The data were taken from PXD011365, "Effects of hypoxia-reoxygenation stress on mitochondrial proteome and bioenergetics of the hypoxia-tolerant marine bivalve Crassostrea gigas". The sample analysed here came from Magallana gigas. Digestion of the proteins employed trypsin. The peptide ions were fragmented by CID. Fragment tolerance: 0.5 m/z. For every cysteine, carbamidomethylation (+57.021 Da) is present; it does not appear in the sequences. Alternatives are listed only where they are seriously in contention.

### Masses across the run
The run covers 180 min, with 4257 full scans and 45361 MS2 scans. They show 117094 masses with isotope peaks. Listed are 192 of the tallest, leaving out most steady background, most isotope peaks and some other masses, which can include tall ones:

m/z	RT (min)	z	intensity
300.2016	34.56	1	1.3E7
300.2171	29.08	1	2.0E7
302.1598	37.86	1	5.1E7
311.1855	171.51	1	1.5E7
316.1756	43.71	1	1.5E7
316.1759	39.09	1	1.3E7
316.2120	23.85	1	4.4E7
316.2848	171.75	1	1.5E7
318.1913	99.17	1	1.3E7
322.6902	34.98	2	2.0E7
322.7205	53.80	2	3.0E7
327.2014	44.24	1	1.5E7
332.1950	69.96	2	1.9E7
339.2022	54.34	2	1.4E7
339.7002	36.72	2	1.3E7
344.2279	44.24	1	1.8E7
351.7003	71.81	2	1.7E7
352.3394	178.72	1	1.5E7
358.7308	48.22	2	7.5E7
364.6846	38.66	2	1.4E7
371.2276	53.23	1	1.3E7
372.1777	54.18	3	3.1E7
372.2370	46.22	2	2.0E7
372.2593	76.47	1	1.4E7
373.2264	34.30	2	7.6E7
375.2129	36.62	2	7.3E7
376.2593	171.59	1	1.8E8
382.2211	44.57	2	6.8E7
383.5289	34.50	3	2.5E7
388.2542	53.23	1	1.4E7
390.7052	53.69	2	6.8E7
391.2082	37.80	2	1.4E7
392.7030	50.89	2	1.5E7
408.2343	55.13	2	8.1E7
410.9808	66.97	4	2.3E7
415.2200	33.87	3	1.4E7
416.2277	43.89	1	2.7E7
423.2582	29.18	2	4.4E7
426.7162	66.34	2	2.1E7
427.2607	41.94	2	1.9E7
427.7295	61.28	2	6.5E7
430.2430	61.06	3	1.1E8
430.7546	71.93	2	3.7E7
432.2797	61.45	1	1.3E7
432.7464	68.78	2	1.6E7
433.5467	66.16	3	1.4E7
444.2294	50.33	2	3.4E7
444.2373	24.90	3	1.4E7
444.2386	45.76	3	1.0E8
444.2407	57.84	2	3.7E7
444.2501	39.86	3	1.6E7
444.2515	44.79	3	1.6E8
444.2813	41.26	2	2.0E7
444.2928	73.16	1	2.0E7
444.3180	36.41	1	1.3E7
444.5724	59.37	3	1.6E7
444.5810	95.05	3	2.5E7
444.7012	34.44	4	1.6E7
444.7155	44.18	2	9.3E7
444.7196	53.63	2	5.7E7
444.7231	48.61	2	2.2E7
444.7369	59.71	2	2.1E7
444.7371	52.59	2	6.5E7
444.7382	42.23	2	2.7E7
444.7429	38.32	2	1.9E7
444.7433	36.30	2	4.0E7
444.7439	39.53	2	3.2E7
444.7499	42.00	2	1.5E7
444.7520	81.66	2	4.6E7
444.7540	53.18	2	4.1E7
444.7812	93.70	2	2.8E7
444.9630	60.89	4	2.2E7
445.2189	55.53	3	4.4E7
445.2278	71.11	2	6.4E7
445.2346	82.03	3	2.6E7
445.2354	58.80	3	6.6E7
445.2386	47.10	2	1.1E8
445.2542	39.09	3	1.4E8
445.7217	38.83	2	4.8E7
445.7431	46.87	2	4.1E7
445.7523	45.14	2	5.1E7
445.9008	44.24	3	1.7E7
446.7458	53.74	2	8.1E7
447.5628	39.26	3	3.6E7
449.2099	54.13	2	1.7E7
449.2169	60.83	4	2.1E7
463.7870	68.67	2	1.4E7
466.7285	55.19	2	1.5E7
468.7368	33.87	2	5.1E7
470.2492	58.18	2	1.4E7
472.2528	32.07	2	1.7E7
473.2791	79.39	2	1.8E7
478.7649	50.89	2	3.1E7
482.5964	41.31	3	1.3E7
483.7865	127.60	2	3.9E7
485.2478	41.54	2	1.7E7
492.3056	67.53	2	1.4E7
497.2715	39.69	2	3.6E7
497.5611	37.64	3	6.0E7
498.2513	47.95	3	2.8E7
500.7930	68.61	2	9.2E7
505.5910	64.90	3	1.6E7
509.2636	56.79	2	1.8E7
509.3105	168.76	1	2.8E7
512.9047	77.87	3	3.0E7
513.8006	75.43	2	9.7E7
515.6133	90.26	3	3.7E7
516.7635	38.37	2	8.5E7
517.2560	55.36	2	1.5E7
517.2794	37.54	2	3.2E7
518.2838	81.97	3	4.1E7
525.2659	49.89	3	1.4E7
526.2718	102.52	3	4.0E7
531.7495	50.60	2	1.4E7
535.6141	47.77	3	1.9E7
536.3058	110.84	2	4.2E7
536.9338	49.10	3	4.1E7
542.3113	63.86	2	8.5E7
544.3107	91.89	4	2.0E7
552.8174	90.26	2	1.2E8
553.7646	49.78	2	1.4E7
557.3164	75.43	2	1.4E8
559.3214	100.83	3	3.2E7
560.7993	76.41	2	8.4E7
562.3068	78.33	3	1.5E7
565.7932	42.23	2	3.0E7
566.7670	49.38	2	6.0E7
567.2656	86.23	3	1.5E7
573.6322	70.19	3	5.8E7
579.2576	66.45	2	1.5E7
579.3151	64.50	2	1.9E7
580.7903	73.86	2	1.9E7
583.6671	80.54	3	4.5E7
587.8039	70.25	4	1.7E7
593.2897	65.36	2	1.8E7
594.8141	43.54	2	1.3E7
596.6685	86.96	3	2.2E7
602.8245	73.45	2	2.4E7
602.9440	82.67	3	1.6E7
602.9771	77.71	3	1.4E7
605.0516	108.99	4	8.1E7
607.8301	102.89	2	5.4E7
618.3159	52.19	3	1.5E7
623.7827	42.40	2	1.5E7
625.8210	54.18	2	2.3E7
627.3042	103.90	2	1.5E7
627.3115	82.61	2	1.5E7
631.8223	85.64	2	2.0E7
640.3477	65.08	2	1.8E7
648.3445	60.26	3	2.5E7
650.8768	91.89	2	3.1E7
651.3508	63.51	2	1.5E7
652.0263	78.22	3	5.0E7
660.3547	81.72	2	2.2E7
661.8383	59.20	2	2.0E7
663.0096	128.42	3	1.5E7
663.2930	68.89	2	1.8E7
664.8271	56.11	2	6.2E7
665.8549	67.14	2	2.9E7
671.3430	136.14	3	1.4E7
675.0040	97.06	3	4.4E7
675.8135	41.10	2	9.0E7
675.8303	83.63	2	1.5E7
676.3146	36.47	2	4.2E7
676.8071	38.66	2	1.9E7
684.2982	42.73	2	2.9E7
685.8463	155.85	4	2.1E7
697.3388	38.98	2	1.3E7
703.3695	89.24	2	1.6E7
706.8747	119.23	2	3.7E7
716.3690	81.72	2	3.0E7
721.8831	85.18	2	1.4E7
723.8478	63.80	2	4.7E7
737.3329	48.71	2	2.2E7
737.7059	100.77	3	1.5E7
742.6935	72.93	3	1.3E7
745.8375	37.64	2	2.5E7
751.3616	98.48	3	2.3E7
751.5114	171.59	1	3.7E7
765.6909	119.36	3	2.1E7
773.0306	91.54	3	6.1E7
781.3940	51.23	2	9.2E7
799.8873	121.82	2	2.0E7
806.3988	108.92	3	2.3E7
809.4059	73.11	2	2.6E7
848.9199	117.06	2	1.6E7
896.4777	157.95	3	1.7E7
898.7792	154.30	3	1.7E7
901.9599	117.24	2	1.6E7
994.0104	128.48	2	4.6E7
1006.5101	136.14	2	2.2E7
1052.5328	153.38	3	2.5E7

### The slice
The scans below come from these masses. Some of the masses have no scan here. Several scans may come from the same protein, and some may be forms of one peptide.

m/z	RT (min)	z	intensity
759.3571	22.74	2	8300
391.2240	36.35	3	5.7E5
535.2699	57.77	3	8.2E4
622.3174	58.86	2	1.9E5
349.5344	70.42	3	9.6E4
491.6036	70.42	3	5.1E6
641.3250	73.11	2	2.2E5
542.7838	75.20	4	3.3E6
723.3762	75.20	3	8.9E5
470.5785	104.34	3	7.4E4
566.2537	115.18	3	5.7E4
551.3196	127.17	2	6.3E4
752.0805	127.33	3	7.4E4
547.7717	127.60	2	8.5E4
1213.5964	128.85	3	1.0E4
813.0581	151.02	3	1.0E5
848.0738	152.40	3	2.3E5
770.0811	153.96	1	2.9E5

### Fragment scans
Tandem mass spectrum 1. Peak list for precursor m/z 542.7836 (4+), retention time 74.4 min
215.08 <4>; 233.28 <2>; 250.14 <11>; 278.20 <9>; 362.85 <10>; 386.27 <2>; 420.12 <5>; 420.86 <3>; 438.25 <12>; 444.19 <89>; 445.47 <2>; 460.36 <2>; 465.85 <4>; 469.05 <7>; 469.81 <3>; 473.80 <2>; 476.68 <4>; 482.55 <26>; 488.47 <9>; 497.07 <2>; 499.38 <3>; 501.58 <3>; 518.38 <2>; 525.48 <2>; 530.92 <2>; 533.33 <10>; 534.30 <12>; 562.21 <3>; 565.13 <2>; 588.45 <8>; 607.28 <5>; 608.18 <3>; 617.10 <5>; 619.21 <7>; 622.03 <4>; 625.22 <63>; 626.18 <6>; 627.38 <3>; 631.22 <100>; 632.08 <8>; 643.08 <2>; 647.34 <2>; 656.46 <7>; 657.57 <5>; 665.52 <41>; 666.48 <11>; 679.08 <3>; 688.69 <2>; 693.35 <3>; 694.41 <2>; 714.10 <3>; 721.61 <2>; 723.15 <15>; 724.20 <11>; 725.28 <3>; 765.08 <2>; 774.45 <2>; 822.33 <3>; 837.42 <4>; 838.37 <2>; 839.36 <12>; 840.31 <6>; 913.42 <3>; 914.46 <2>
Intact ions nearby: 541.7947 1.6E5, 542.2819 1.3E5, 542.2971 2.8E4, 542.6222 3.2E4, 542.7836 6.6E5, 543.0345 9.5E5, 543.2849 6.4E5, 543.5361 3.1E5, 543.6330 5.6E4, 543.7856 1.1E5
Annotated peaks: y12^2 at 665.52, y13^2 at 723.15, y13^3 at 482.55, y17^3 at 631.22, b2 at 278.20, b6^2 at 362.85, b7 at 839.36, b7-NH3 at 822.33, a2 at 250.14, y12^3 or b4-H2O at 444.19, y8^2 or b9-H2O^2 at 488.47, y5 or b5 at 625.22, b7 isotope at 840.31
Peptide: NYPSYVDPGTVPRPEIVHK 90%
Source protein: ATP synthase subunit b (A0A8W8J0D1, Magallana gigas)

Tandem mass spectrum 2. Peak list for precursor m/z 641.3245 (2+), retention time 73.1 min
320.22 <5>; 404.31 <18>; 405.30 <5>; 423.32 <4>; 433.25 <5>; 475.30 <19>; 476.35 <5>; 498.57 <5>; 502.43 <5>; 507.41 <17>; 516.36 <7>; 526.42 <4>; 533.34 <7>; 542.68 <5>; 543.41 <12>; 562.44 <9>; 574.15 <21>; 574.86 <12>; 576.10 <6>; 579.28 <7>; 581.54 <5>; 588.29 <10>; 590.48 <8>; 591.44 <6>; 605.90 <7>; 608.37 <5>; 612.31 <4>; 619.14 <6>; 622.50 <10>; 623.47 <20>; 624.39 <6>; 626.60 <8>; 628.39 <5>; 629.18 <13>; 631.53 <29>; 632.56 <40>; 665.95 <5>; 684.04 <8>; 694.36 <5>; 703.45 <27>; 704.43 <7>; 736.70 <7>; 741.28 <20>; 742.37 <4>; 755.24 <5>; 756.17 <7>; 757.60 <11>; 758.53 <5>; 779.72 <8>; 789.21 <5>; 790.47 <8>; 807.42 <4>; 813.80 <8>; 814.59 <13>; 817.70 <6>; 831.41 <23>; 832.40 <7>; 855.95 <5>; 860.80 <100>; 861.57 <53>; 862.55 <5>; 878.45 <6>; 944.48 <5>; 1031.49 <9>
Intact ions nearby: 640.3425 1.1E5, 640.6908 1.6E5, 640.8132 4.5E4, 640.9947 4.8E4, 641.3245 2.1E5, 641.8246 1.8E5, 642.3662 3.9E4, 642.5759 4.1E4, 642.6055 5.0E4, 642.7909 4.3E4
Annotated peaks: y3 at 404.31, y4 at 475.30, y5 at 588.29, y6 at 703.45, y7 at 831.41, y8 at 944.48, y9 at 1031.49, b5 at 579.28, b6 at 694.36, b7 at 807.42, b8 at 878.45, y9-H2O^2 at 507.41, b3-H2O at 320.22, b4-H2O at 433.25, b7-NH3 at 790.47, a4 at 423.32, prec-H2O^2 at 632.56, y3 isotope at 405.30, y4 isotope at 476.35, y6 isotope at 704.43, y7 isotope at 832.40
Peptide: YSSLQDLATQR 99%
Source protein: Spectrin beta chain, brain 4 (A0A8W8I7X5, Magallana gigas)

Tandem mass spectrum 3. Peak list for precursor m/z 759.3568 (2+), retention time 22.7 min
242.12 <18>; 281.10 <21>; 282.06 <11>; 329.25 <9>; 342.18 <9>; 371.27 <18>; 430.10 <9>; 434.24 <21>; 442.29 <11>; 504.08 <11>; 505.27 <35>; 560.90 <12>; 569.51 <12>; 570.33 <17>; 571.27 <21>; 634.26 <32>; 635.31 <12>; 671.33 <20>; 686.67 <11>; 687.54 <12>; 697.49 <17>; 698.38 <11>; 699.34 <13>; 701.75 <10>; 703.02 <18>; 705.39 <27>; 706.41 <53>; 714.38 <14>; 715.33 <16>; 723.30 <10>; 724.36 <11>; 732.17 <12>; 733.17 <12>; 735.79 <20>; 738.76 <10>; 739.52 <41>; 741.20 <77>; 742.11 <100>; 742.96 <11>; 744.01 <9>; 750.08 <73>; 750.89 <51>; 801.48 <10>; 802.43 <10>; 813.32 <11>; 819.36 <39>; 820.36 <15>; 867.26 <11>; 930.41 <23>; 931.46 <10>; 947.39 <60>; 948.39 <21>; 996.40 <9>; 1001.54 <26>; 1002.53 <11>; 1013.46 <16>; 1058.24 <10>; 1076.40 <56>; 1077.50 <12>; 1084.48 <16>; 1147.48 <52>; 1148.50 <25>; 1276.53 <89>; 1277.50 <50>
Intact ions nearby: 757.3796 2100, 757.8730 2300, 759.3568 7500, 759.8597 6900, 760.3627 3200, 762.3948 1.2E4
Annotated peaks: y3 at 371.27, y6 at 687.54, y7 at 801.48, y8 at 930.41, y9 at 1001.54, y13^2 at 715.33, b8-NH3 at 813.32, prec-H2O^2 at 750.08, y8 isotope at 931.46, y9 isotope at 1002.53
Peptide: SGSFHAENNTTPVR picked at isotope +1 75%; alternatively SGSFHAEN[+0.9840]NTTPVR 5%; alternatively other 20%
Either deamidation, or the instrument picked a heavier isotope.
Source protein: Spectrin beta chain, brain 4 (A0A8W8I7X5, Magallana gigas)

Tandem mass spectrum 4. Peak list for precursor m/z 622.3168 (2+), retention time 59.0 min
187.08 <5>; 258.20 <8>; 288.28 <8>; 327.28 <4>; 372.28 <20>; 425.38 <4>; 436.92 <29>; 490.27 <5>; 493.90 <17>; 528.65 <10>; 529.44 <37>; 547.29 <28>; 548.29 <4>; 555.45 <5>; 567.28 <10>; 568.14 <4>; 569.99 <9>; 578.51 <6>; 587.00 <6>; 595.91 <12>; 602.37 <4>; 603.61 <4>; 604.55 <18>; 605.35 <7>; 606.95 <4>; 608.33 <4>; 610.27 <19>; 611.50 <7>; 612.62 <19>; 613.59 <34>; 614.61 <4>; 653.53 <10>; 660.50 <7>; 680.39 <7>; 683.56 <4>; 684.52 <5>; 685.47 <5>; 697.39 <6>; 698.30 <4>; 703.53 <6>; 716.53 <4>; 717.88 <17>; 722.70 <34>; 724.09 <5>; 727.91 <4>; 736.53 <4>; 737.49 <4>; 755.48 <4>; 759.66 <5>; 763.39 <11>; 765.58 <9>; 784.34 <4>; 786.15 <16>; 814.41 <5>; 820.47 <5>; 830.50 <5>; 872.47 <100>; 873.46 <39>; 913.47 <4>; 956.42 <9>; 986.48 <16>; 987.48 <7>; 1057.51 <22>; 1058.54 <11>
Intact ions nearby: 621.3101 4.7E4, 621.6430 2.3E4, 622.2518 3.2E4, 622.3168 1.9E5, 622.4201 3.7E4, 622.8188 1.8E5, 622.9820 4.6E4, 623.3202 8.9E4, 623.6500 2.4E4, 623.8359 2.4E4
Annotated peaks: y2 at 288.28, y4 at 490.27, y5 at 547.29, y6 at 660.50, y8 at 872.47, y8^2 at 436.92, y9 at 986.48, y9^2 at 493.90, y10 at 1057.51, y10^2 at 529.44, b2 at 187.08, b3 at 258.20, b4 at 372.28, b7 at 697.39, b10 at 956.42, y11-H2O^2 at 569.99, b6-NH3 at 567.28, b7-NH3 at 680.39, prec-H2O^2 at 613.59, y5 isotope at 548.29, b6-NH3 isotope at 568.14, y8 isotope at 873.46, y9 isotope at 987.48, y10 isotope at 1058.54
Peptide: SVANPDLGSDLR 99%
Source protein: Spectrin beta chain, brain 4 (A0A8W8I7X5, Magallana gigas)

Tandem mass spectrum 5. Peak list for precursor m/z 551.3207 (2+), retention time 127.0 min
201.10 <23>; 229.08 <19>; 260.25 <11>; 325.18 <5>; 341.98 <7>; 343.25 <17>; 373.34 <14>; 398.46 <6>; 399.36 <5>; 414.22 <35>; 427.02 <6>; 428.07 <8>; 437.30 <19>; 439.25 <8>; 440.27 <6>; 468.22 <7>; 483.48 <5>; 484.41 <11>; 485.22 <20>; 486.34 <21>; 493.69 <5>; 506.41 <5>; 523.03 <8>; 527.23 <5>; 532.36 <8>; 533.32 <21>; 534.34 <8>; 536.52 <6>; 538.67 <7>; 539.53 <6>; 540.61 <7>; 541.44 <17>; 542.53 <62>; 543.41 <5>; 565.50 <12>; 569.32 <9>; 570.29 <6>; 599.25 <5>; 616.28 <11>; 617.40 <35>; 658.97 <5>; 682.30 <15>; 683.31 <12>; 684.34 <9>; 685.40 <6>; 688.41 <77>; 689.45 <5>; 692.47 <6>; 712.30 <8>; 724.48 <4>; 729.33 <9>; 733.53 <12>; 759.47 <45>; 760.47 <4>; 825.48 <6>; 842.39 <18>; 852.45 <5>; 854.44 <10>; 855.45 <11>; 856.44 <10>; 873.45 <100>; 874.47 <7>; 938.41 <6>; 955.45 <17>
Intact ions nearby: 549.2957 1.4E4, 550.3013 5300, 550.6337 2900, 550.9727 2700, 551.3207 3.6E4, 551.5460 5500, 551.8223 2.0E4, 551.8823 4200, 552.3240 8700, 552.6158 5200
Annotated peaks: y2 at 260.25, y3 at 373.34, y4 at 486.34, y5 at 617.40, y6 at 688.41, y7 at 759.47, y8 at 873.45, y8^2 at 437.30, b2 at 229.08, b3 at 343.25, b4 at 414.22, b5 at 485.22, b6 at 616.28, b7 at 729.33, b8 at 842.39, b9 at 955.45, y8-H2O at 855.45, b3-H2O at 325.18, b5-NH3 at 468.22, b6-NH3 at 599.25, b7-NH3 at 712.30, b8-NH3 at 825.48, b9-NH3 at 938.41, a2 at 201.10, prec-H2O^2 at 542.53, y6 isotope at 689.45, y7 isotope at 760.47, y8 isotope at 874.47
Peptide: DLNAAMLLLK 99%
Source protein: Spectrin beta chain, brain 4 (A0A8W8I7X5, Magallana gigas)

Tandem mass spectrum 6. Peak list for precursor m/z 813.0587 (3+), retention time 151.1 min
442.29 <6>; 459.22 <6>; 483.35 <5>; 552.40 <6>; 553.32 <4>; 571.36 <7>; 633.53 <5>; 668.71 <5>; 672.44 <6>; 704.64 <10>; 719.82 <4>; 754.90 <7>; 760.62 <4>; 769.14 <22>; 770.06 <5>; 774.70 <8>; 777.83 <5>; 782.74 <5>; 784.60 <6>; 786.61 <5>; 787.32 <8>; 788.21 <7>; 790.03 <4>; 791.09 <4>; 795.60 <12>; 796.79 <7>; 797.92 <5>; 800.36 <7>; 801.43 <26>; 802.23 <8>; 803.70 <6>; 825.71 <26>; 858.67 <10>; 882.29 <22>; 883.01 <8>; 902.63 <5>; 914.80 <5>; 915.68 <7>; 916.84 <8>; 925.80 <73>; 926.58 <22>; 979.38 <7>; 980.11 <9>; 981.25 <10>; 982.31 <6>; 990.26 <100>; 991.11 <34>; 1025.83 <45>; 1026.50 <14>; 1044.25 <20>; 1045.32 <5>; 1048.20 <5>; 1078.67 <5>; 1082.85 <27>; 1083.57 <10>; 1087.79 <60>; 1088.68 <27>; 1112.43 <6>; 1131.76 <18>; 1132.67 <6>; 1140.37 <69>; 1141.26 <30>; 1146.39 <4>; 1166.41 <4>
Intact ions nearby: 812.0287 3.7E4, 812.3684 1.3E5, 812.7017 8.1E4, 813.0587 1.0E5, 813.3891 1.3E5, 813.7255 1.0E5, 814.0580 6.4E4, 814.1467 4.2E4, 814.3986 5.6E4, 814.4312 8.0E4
Annotated peaks: y11^2 at 633.53, y13^2 at 704.64, y14^2 at 769.14, y15^2 at 825.71, y16^2 at 882.29, y17^2 at 925.80, y18^2 at 990.26, y19^2 at 1025.83, y20^2 at 1082.85, y21^2 at 1140.37, b5 at 459.22, b11-H2O at 1083.57
Peptide: SADNAESLLEAASASDMKEWIAK 99%
Source protein: Spectrin beta chain, brain 4 (A0A8W8I7X5, Magallana gigas)

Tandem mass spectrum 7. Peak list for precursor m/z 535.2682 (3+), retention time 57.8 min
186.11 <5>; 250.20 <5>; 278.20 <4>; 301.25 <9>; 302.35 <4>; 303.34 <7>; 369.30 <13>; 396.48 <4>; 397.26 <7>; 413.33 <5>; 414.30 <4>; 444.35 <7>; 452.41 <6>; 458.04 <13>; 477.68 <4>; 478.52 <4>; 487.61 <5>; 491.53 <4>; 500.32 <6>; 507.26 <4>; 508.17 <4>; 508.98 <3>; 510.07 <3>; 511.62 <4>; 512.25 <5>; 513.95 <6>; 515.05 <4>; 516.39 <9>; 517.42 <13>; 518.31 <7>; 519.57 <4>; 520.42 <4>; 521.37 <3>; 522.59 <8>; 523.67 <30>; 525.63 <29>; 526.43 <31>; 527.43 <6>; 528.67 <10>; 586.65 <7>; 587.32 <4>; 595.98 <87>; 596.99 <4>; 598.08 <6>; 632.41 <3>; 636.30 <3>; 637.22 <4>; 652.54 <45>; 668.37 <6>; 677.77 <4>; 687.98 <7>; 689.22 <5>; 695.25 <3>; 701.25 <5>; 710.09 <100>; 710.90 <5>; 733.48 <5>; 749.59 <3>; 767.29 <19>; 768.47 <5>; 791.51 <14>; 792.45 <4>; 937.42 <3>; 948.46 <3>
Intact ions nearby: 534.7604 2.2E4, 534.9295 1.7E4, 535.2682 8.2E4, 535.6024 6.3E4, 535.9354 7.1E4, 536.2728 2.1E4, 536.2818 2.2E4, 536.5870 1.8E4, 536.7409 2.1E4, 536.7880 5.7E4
Annotated peaks: y2 at 303.34, y5 at 632.41, y6 at 733.48, y8^2 at 452.41, y11^2 at 595.98, y12^2 at 652.54, y13^2 at 710.09, y14^2 at 767.29, b2 at 186.11, b3 at 301.25, y4-NH3 at 516.39
Peptide: ANDLESAGITVDDKR 99%
Source protein: Spectrin beta chain, brain 4 (A0A8W8I7X5, Magallana gigas)

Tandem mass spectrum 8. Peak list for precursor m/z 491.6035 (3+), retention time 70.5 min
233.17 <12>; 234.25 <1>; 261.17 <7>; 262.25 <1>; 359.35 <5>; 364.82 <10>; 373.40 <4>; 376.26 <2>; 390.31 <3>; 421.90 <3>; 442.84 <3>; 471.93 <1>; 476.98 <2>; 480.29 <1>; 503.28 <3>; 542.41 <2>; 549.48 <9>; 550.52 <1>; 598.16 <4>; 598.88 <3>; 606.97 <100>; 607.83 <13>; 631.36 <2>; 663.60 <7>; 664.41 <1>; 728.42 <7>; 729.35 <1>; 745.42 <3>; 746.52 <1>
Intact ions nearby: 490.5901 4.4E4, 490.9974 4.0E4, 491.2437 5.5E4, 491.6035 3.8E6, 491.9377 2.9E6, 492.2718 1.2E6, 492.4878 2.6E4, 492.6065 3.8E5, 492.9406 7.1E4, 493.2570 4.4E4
Annotated peaks: y3 at 390.31, y4 at 503.28, y6 at 728.42, y6^2 at 364.82, y9^2 at 549.48, y10^2 at 606.97, y11^2 at 663.60, b2 at 261.17, b6 at 745.42, b6^2 at 373.40, b7^2 at 421.90, b9^2 at 542.41, a2 at 233.17, y6 isotope at 729.35, b6 isotope at 746.52
Peptide: FLDNRVPQLTNR 99%
Source protein: ATP synthase subunit b (A0A8W8J0D1, Magallana gigas)

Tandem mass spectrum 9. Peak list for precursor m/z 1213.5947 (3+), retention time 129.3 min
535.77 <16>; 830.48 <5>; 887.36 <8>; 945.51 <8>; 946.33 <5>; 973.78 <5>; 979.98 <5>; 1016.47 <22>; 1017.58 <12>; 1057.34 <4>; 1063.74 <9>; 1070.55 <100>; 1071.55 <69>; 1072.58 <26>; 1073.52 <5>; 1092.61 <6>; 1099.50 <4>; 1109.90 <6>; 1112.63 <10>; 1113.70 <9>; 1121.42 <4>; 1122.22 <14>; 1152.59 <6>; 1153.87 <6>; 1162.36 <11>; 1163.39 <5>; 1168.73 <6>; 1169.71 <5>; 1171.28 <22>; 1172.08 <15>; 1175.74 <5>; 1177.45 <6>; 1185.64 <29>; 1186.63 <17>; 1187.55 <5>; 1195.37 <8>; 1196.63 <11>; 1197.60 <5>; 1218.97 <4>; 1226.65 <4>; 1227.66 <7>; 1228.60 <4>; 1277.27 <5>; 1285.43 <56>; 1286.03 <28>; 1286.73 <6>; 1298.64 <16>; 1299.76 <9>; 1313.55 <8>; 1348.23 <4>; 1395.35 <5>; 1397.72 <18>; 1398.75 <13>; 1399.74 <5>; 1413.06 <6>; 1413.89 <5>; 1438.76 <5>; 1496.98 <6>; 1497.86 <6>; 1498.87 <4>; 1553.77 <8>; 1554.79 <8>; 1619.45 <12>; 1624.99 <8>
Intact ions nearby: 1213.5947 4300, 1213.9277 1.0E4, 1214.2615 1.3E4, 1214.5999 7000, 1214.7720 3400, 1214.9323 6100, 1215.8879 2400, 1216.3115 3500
Annotated peaks: y10 at 1070.55, y10^2 at 535.77, y11 at 1185.64, y12 at 1298.64, y13 at 1397.72, b10 at 945.51, b11 at 1016.47, b13 at 1226.65, b21^2 at 1121.42, b22^2 at 1171.28, b23^2 at 1227.66, b24^2 at 1285.43, b21-H2O^2 at 1112.63, b10 isotope at 946.33, b11 isotope at 1017.58, y10 isotope at 1071.55, y11 isotope at 1186.63, y12 isotope at 1299.76, y13 isotope at 1398.75
Peptide: SVQATGSKGEAPLWNEEDGWVVLDPPSDTAVVER 90%
Source protein: ATP synthase subunit b (A0A8W8J0D1, Magallana gigas)

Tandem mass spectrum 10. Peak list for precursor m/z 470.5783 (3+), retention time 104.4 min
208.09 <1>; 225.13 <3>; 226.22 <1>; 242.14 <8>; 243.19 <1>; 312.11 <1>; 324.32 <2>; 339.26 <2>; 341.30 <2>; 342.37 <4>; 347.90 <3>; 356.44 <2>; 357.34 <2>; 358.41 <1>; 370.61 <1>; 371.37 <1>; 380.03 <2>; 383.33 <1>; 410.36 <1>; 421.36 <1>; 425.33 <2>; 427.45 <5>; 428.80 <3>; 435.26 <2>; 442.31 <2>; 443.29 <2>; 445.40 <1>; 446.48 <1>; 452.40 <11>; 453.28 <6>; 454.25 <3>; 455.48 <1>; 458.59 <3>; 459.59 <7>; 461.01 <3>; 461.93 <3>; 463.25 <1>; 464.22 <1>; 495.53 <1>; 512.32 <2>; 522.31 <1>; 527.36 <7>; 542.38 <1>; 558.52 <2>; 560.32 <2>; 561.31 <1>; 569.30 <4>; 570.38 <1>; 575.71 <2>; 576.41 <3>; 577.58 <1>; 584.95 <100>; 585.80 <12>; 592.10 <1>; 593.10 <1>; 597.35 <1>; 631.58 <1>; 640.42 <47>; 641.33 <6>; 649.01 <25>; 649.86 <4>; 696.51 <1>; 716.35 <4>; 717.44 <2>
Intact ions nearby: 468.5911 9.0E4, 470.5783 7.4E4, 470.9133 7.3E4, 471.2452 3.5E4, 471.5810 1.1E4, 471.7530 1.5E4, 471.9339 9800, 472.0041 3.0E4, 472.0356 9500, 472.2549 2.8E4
Annotated peaks: y4 at 569.30, y5 at 716.35, y8^2 at 527.36, y9^2 at 584.95, y10^2 at 649.01, b2 at 242.14, b3 at 357.34, b6^2 at 347.90, b2-NH3 at 225.13, y4 isotope at 570.38, y5 isotope at 717.44
Peptide: LQDSLHFFQFK 99%
Source protein: Spectrin beta chain, brain 4 (A0A8W8I7X5, Magallana gigas)

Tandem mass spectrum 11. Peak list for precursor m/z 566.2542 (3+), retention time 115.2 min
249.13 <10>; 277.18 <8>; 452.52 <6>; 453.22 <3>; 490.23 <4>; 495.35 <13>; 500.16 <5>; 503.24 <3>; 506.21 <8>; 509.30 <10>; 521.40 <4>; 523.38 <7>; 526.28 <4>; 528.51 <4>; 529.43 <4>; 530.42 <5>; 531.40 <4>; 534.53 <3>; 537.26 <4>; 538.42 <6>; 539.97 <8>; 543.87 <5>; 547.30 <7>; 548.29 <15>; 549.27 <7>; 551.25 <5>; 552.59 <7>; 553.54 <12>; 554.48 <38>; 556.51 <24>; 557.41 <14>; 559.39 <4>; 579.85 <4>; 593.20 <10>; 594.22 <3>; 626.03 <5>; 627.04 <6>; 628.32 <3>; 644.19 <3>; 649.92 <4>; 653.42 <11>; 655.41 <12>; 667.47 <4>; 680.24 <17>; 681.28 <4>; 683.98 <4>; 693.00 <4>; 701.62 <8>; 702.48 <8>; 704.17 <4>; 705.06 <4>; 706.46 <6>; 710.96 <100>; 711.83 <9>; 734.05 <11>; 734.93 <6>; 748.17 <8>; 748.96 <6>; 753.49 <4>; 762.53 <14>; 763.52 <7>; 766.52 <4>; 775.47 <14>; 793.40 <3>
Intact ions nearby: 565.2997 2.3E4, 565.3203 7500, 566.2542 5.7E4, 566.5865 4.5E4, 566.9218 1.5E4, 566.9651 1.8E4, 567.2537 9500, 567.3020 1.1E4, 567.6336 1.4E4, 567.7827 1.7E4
Annotated peaks: y4 at 506.21, y5 at 593.20, y6 at 680.24, y7 at 793.40, y11^2 at 653.42, y12^2 at 710.96, y13^2 at 775.47, b2 at 277.18, b8^2 at 509.30, a2 at 249.13, y5 isotope at 594.22, y6 isotope at 681.28
Peptide: FEDFLHDLSSSEDR 99%
Source protein: Spectrin beta chain, brain 4 (A0A8W8I7X5, Magallana gigas)

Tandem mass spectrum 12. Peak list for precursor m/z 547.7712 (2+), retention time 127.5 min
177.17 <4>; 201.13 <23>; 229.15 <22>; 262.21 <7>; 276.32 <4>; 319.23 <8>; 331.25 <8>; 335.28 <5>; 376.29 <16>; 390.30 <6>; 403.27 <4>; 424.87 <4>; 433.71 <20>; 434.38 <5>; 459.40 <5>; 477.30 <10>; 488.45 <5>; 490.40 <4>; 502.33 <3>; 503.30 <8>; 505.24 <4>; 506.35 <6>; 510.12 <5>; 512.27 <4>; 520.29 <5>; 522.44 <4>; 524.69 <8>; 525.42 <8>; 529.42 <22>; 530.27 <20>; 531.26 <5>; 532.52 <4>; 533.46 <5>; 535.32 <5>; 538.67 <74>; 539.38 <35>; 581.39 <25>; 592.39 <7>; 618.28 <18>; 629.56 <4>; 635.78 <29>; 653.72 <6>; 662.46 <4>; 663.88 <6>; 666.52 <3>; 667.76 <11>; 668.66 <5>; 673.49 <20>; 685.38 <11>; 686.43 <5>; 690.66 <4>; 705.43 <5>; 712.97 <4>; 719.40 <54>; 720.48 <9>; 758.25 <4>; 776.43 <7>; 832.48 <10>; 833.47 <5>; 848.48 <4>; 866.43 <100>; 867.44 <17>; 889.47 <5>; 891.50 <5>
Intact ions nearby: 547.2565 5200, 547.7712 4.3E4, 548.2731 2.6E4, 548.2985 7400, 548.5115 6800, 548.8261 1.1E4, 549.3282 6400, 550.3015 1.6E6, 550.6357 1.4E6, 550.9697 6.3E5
Annotated peaks: y3 at 319.23, y4 at 390.30, y5 at 503.30, y6 at 618.28, y7 at 719.40, y8 at 866.43, y8^2 at 433.71, b2 at 229.15, b3 at 376.29, b4 at 477.30, b5 at 592.39, b6 at 705.43, b7 at 776.43, b8 at 891.50, y8-H2O at 848.48, a2 at 201.13, prec-H2O^2 at 538.67, y7 isotope at 720.48, y8 isotope at 867.44
Peptide: DLFTDLADGK 99%
Source protein: Spectrin beta chain, brain 4 (A0A8W8I7X5, Magallana gigas)

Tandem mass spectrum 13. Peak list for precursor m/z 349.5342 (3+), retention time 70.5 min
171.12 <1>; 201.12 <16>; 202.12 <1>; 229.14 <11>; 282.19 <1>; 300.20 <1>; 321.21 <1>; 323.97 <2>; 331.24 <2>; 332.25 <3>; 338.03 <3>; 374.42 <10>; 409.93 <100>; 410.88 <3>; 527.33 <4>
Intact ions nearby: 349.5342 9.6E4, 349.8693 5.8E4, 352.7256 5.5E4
Annotated peaks: y6^2 at 374.42, y7^2 at 409.93, b2 at 229.14, a2 at 201.12
Peptide: DIAPFDLKK 90%
Source protein: ATP synthase subunit b (A0A8W8J0D1, Magallana gigas)

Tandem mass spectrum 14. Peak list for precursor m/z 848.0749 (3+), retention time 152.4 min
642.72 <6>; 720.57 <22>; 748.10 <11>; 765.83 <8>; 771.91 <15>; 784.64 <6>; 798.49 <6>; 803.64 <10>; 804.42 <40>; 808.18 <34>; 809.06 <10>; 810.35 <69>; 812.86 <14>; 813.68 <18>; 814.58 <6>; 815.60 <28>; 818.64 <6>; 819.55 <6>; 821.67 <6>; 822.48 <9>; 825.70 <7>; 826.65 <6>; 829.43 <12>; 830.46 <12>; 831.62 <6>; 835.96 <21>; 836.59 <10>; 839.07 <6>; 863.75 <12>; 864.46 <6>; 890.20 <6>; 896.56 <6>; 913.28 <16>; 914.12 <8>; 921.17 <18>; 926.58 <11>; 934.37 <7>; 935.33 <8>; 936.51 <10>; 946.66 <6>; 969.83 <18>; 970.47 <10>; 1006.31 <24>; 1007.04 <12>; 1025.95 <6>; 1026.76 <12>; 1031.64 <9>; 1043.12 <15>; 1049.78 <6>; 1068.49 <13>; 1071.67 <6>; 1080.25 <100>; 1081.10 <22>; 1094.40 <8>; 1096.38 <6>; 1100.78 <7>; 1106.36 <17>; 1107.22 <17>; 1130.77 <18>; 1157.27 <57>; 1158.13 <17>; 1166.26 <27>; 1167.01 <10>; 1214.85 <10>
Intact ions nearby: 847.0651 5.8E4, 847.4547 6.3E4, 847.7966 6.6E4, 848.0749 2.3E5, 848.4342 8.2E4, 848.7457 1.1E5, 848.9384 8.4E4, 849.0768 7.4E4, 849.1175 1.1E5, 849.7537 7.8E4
Annotated peaks: y8 at 934.37, y9 at 1094.40, y13^2 at 803.64, y17^2 at 1031.64, y18^2 at 1080.25, y19^2 at 1130.77, y20^2 at 1166.26, y21^2 at 1214.85, y21^3 at 810.35, b9 at 936.51, b14^2 at 804.42, y20-H2O^2 at 1157.27, y18^3 or y6 at 720.57
Peptide: IPATPPVFIYNAYCDVASDYHK picked at isotope +1 90%
Source protein: Spectrin beta chain, brain 4 (A0A8W8I7X5, Magallana gigas)

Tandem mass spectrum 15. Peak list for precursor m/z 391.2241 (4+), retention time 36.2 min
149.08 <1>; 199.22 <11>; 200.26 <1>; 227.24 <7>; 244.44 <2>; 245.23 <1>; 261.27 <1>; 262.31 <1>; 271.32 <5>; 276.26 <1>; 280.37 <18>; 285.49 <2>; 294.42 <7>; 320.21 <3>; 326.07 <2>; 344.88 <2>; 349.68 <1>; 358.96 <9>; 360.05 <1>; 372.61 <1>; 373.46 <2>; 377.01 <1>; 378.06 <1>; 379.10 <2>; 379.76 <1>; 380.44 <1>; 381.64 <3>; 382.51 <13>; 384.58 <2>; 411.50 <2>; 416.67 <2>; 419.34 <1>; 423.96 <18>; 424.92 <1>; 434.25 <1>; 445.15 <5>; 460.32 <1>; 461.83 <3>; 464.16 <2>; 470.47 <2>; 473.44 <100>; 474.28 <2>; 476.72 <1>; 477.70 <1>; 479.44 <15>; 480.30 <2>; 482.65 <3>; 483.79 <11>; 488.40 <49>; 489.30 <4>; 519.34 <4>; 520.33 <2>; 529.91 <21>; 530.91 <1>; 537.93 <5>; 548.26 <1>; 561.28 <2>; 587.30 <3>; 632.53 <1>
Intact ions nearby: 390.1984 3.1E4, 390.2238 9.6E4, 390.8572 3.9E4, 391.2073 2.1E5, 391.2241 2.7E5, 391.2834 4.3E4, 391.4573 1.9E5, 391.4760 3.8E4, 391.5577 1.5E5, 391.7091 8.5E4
Annotated peaks: no assignments
Peptide: not identified

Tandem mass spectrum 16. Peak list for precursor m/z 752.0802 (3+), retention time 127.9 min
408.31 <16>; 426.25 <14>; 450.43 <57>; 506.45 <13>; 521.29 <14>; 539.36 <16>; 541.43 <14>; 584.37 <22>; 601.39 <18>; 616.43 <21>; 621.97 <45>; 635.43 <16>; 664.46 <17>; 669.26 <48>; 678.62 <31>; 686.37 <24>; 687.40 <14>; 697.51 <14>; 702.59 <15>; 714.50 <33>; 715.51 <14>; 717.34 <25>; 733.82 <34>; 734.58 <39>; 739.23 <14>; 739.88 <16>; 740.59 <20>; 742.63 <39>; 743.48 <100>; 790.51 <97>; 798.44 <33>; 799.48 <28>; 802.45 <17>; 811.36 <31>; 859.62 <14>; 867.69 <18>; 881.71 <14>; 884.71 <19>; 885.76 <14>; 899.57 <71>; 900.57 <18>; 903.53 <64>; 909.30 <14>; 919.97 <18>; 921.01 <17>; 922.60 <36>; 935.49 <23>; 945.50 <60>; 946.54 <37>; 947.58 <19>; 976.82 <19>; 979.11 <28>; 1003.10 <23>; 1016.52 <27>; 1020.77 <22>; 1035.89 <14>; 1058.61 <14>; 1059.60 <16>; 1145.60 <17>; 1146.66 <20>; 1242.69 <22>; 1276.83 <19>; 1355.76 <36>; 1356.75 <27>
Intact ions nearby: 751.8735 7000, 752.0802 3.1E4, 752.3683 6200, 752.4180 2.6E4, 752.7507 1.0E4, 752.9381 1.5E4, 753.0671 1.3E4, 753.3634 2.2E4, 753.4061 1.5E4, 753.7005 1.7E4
Annotated peaks: y5 at 616.43, y7 at 802.45, y8 at 899.57, y8^2 at 450.43, y17^2 at 922.60, y18^2 at 979.11, y19^2 at 1035.89, b7 at 714.50, b12 at 1242.69, b12^2 at 621.97, b13 at 1355.76, b13^2 at 678.62, b17^2 at 884.71, b18^2 at 919.97, b19^2 at 976.82, y8 isotope at 900.57, b13 isotope at 1356.75
Peptide: ALLLSSEDLGKDLPSVEALQR 99%
Source protein: Spectrin beta chain, brain 4 (A0A8W8I7X5, Magallana gigas)

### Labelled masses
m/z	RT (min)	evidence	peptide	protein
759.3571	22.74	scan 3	SGSFHAENNTTPVR picked at isotope +1 (uncertain)	Spectrin beta chain, brain 4 (A0A8W8I7X5)
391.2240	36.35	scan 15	unknown	-
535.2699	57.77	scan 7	ANDLESAGITVDDKR	Spectrin beta chain, brain 4 (A0A8W8I7X5)
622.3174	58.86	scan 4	SVANPDLGSDLR	Spectrin beta chain, brain 4 (A0A8W8I7X5)
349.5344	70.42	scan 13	DIAPFDLKK	ATP synthase subunit b (A0A8W8J0D1)
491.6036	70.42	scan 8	FLDNRVPQLTNR	ATP synthase subunit b (A0A8W8J0D1)
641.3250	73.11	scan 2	YSSLQDLATQR	Spectrin beta chain, brain 4 (A0A8W8I7X5)
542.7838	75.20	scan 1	NYPSYVDPGTVPRPEIVHK	ATP synthase subunit b (A0A8W8J0D1)
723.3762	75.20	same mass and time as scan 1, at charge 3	NYPSYVDPGTVPRPEIVHK	ATP synthase subunit b (A0A8W8J0D1)
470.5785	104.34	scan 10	LQDSLHFFQFK	Spectrin beta chain, brain 4 (A0A8W8I7X5)
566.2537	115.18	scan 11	FEDFLHDLSSSEDR	Spectrin beta chain, brain 4 (A0A8W8I7X5)
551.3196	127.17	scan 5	DLNAAMLLLK	Spectrin beta chain, brain 4 (A0A8W8I7X5)
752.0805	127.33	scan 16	ALLLSSEDLGKDLPSVEALQR	Spectrin beta chain, brain 4 (A0A8W8I7X5)
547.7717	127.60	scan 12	DLFTDLADGK	Spectrin beta chain, brain 4 (A0A8W8I7X5)
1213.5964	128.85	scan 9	SVQATGSKGEAPLWNEEDGWVVLDPPSDTAVVER	ATP synthase subunit b (A0A8W8J0D1)
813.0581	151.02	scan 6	SADNAESLLEAASASDMKEWIAK	Spectrin beta chain, brain 4 (A0A8W8I7X5)
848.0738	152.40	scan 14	IPATPPVFIYNAYCDVASDYHK picked at isotope +1	Spectrin beta chain, brain 4 (A0A8W8I7X5)
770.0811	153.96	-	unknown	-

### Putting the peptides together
- Scans 1, 8, 9 and 13: 4 peptides of ATP synthase subunit b (A0A8W8J0D1, Magallana gigas). These scans cover residues 35-68, 147-155, 173-191 and 254-265 of its 388 residues.
- Scans 2, 3, 4, 5, 6, 7, 10, 11, 12, 14 and 16: 11 peptides of Spectrin beta chain, brain 4 (A0A8W8I7X5, Magallana gigas). These scans cover residues 43-52, 630-639, 1519-1530, 1599-1609, 2389-2403, 2474-2494, 3177-3187, 3237-3250, 3849-3870, 3879-3901 and 4006-4019 of its 4128 residues.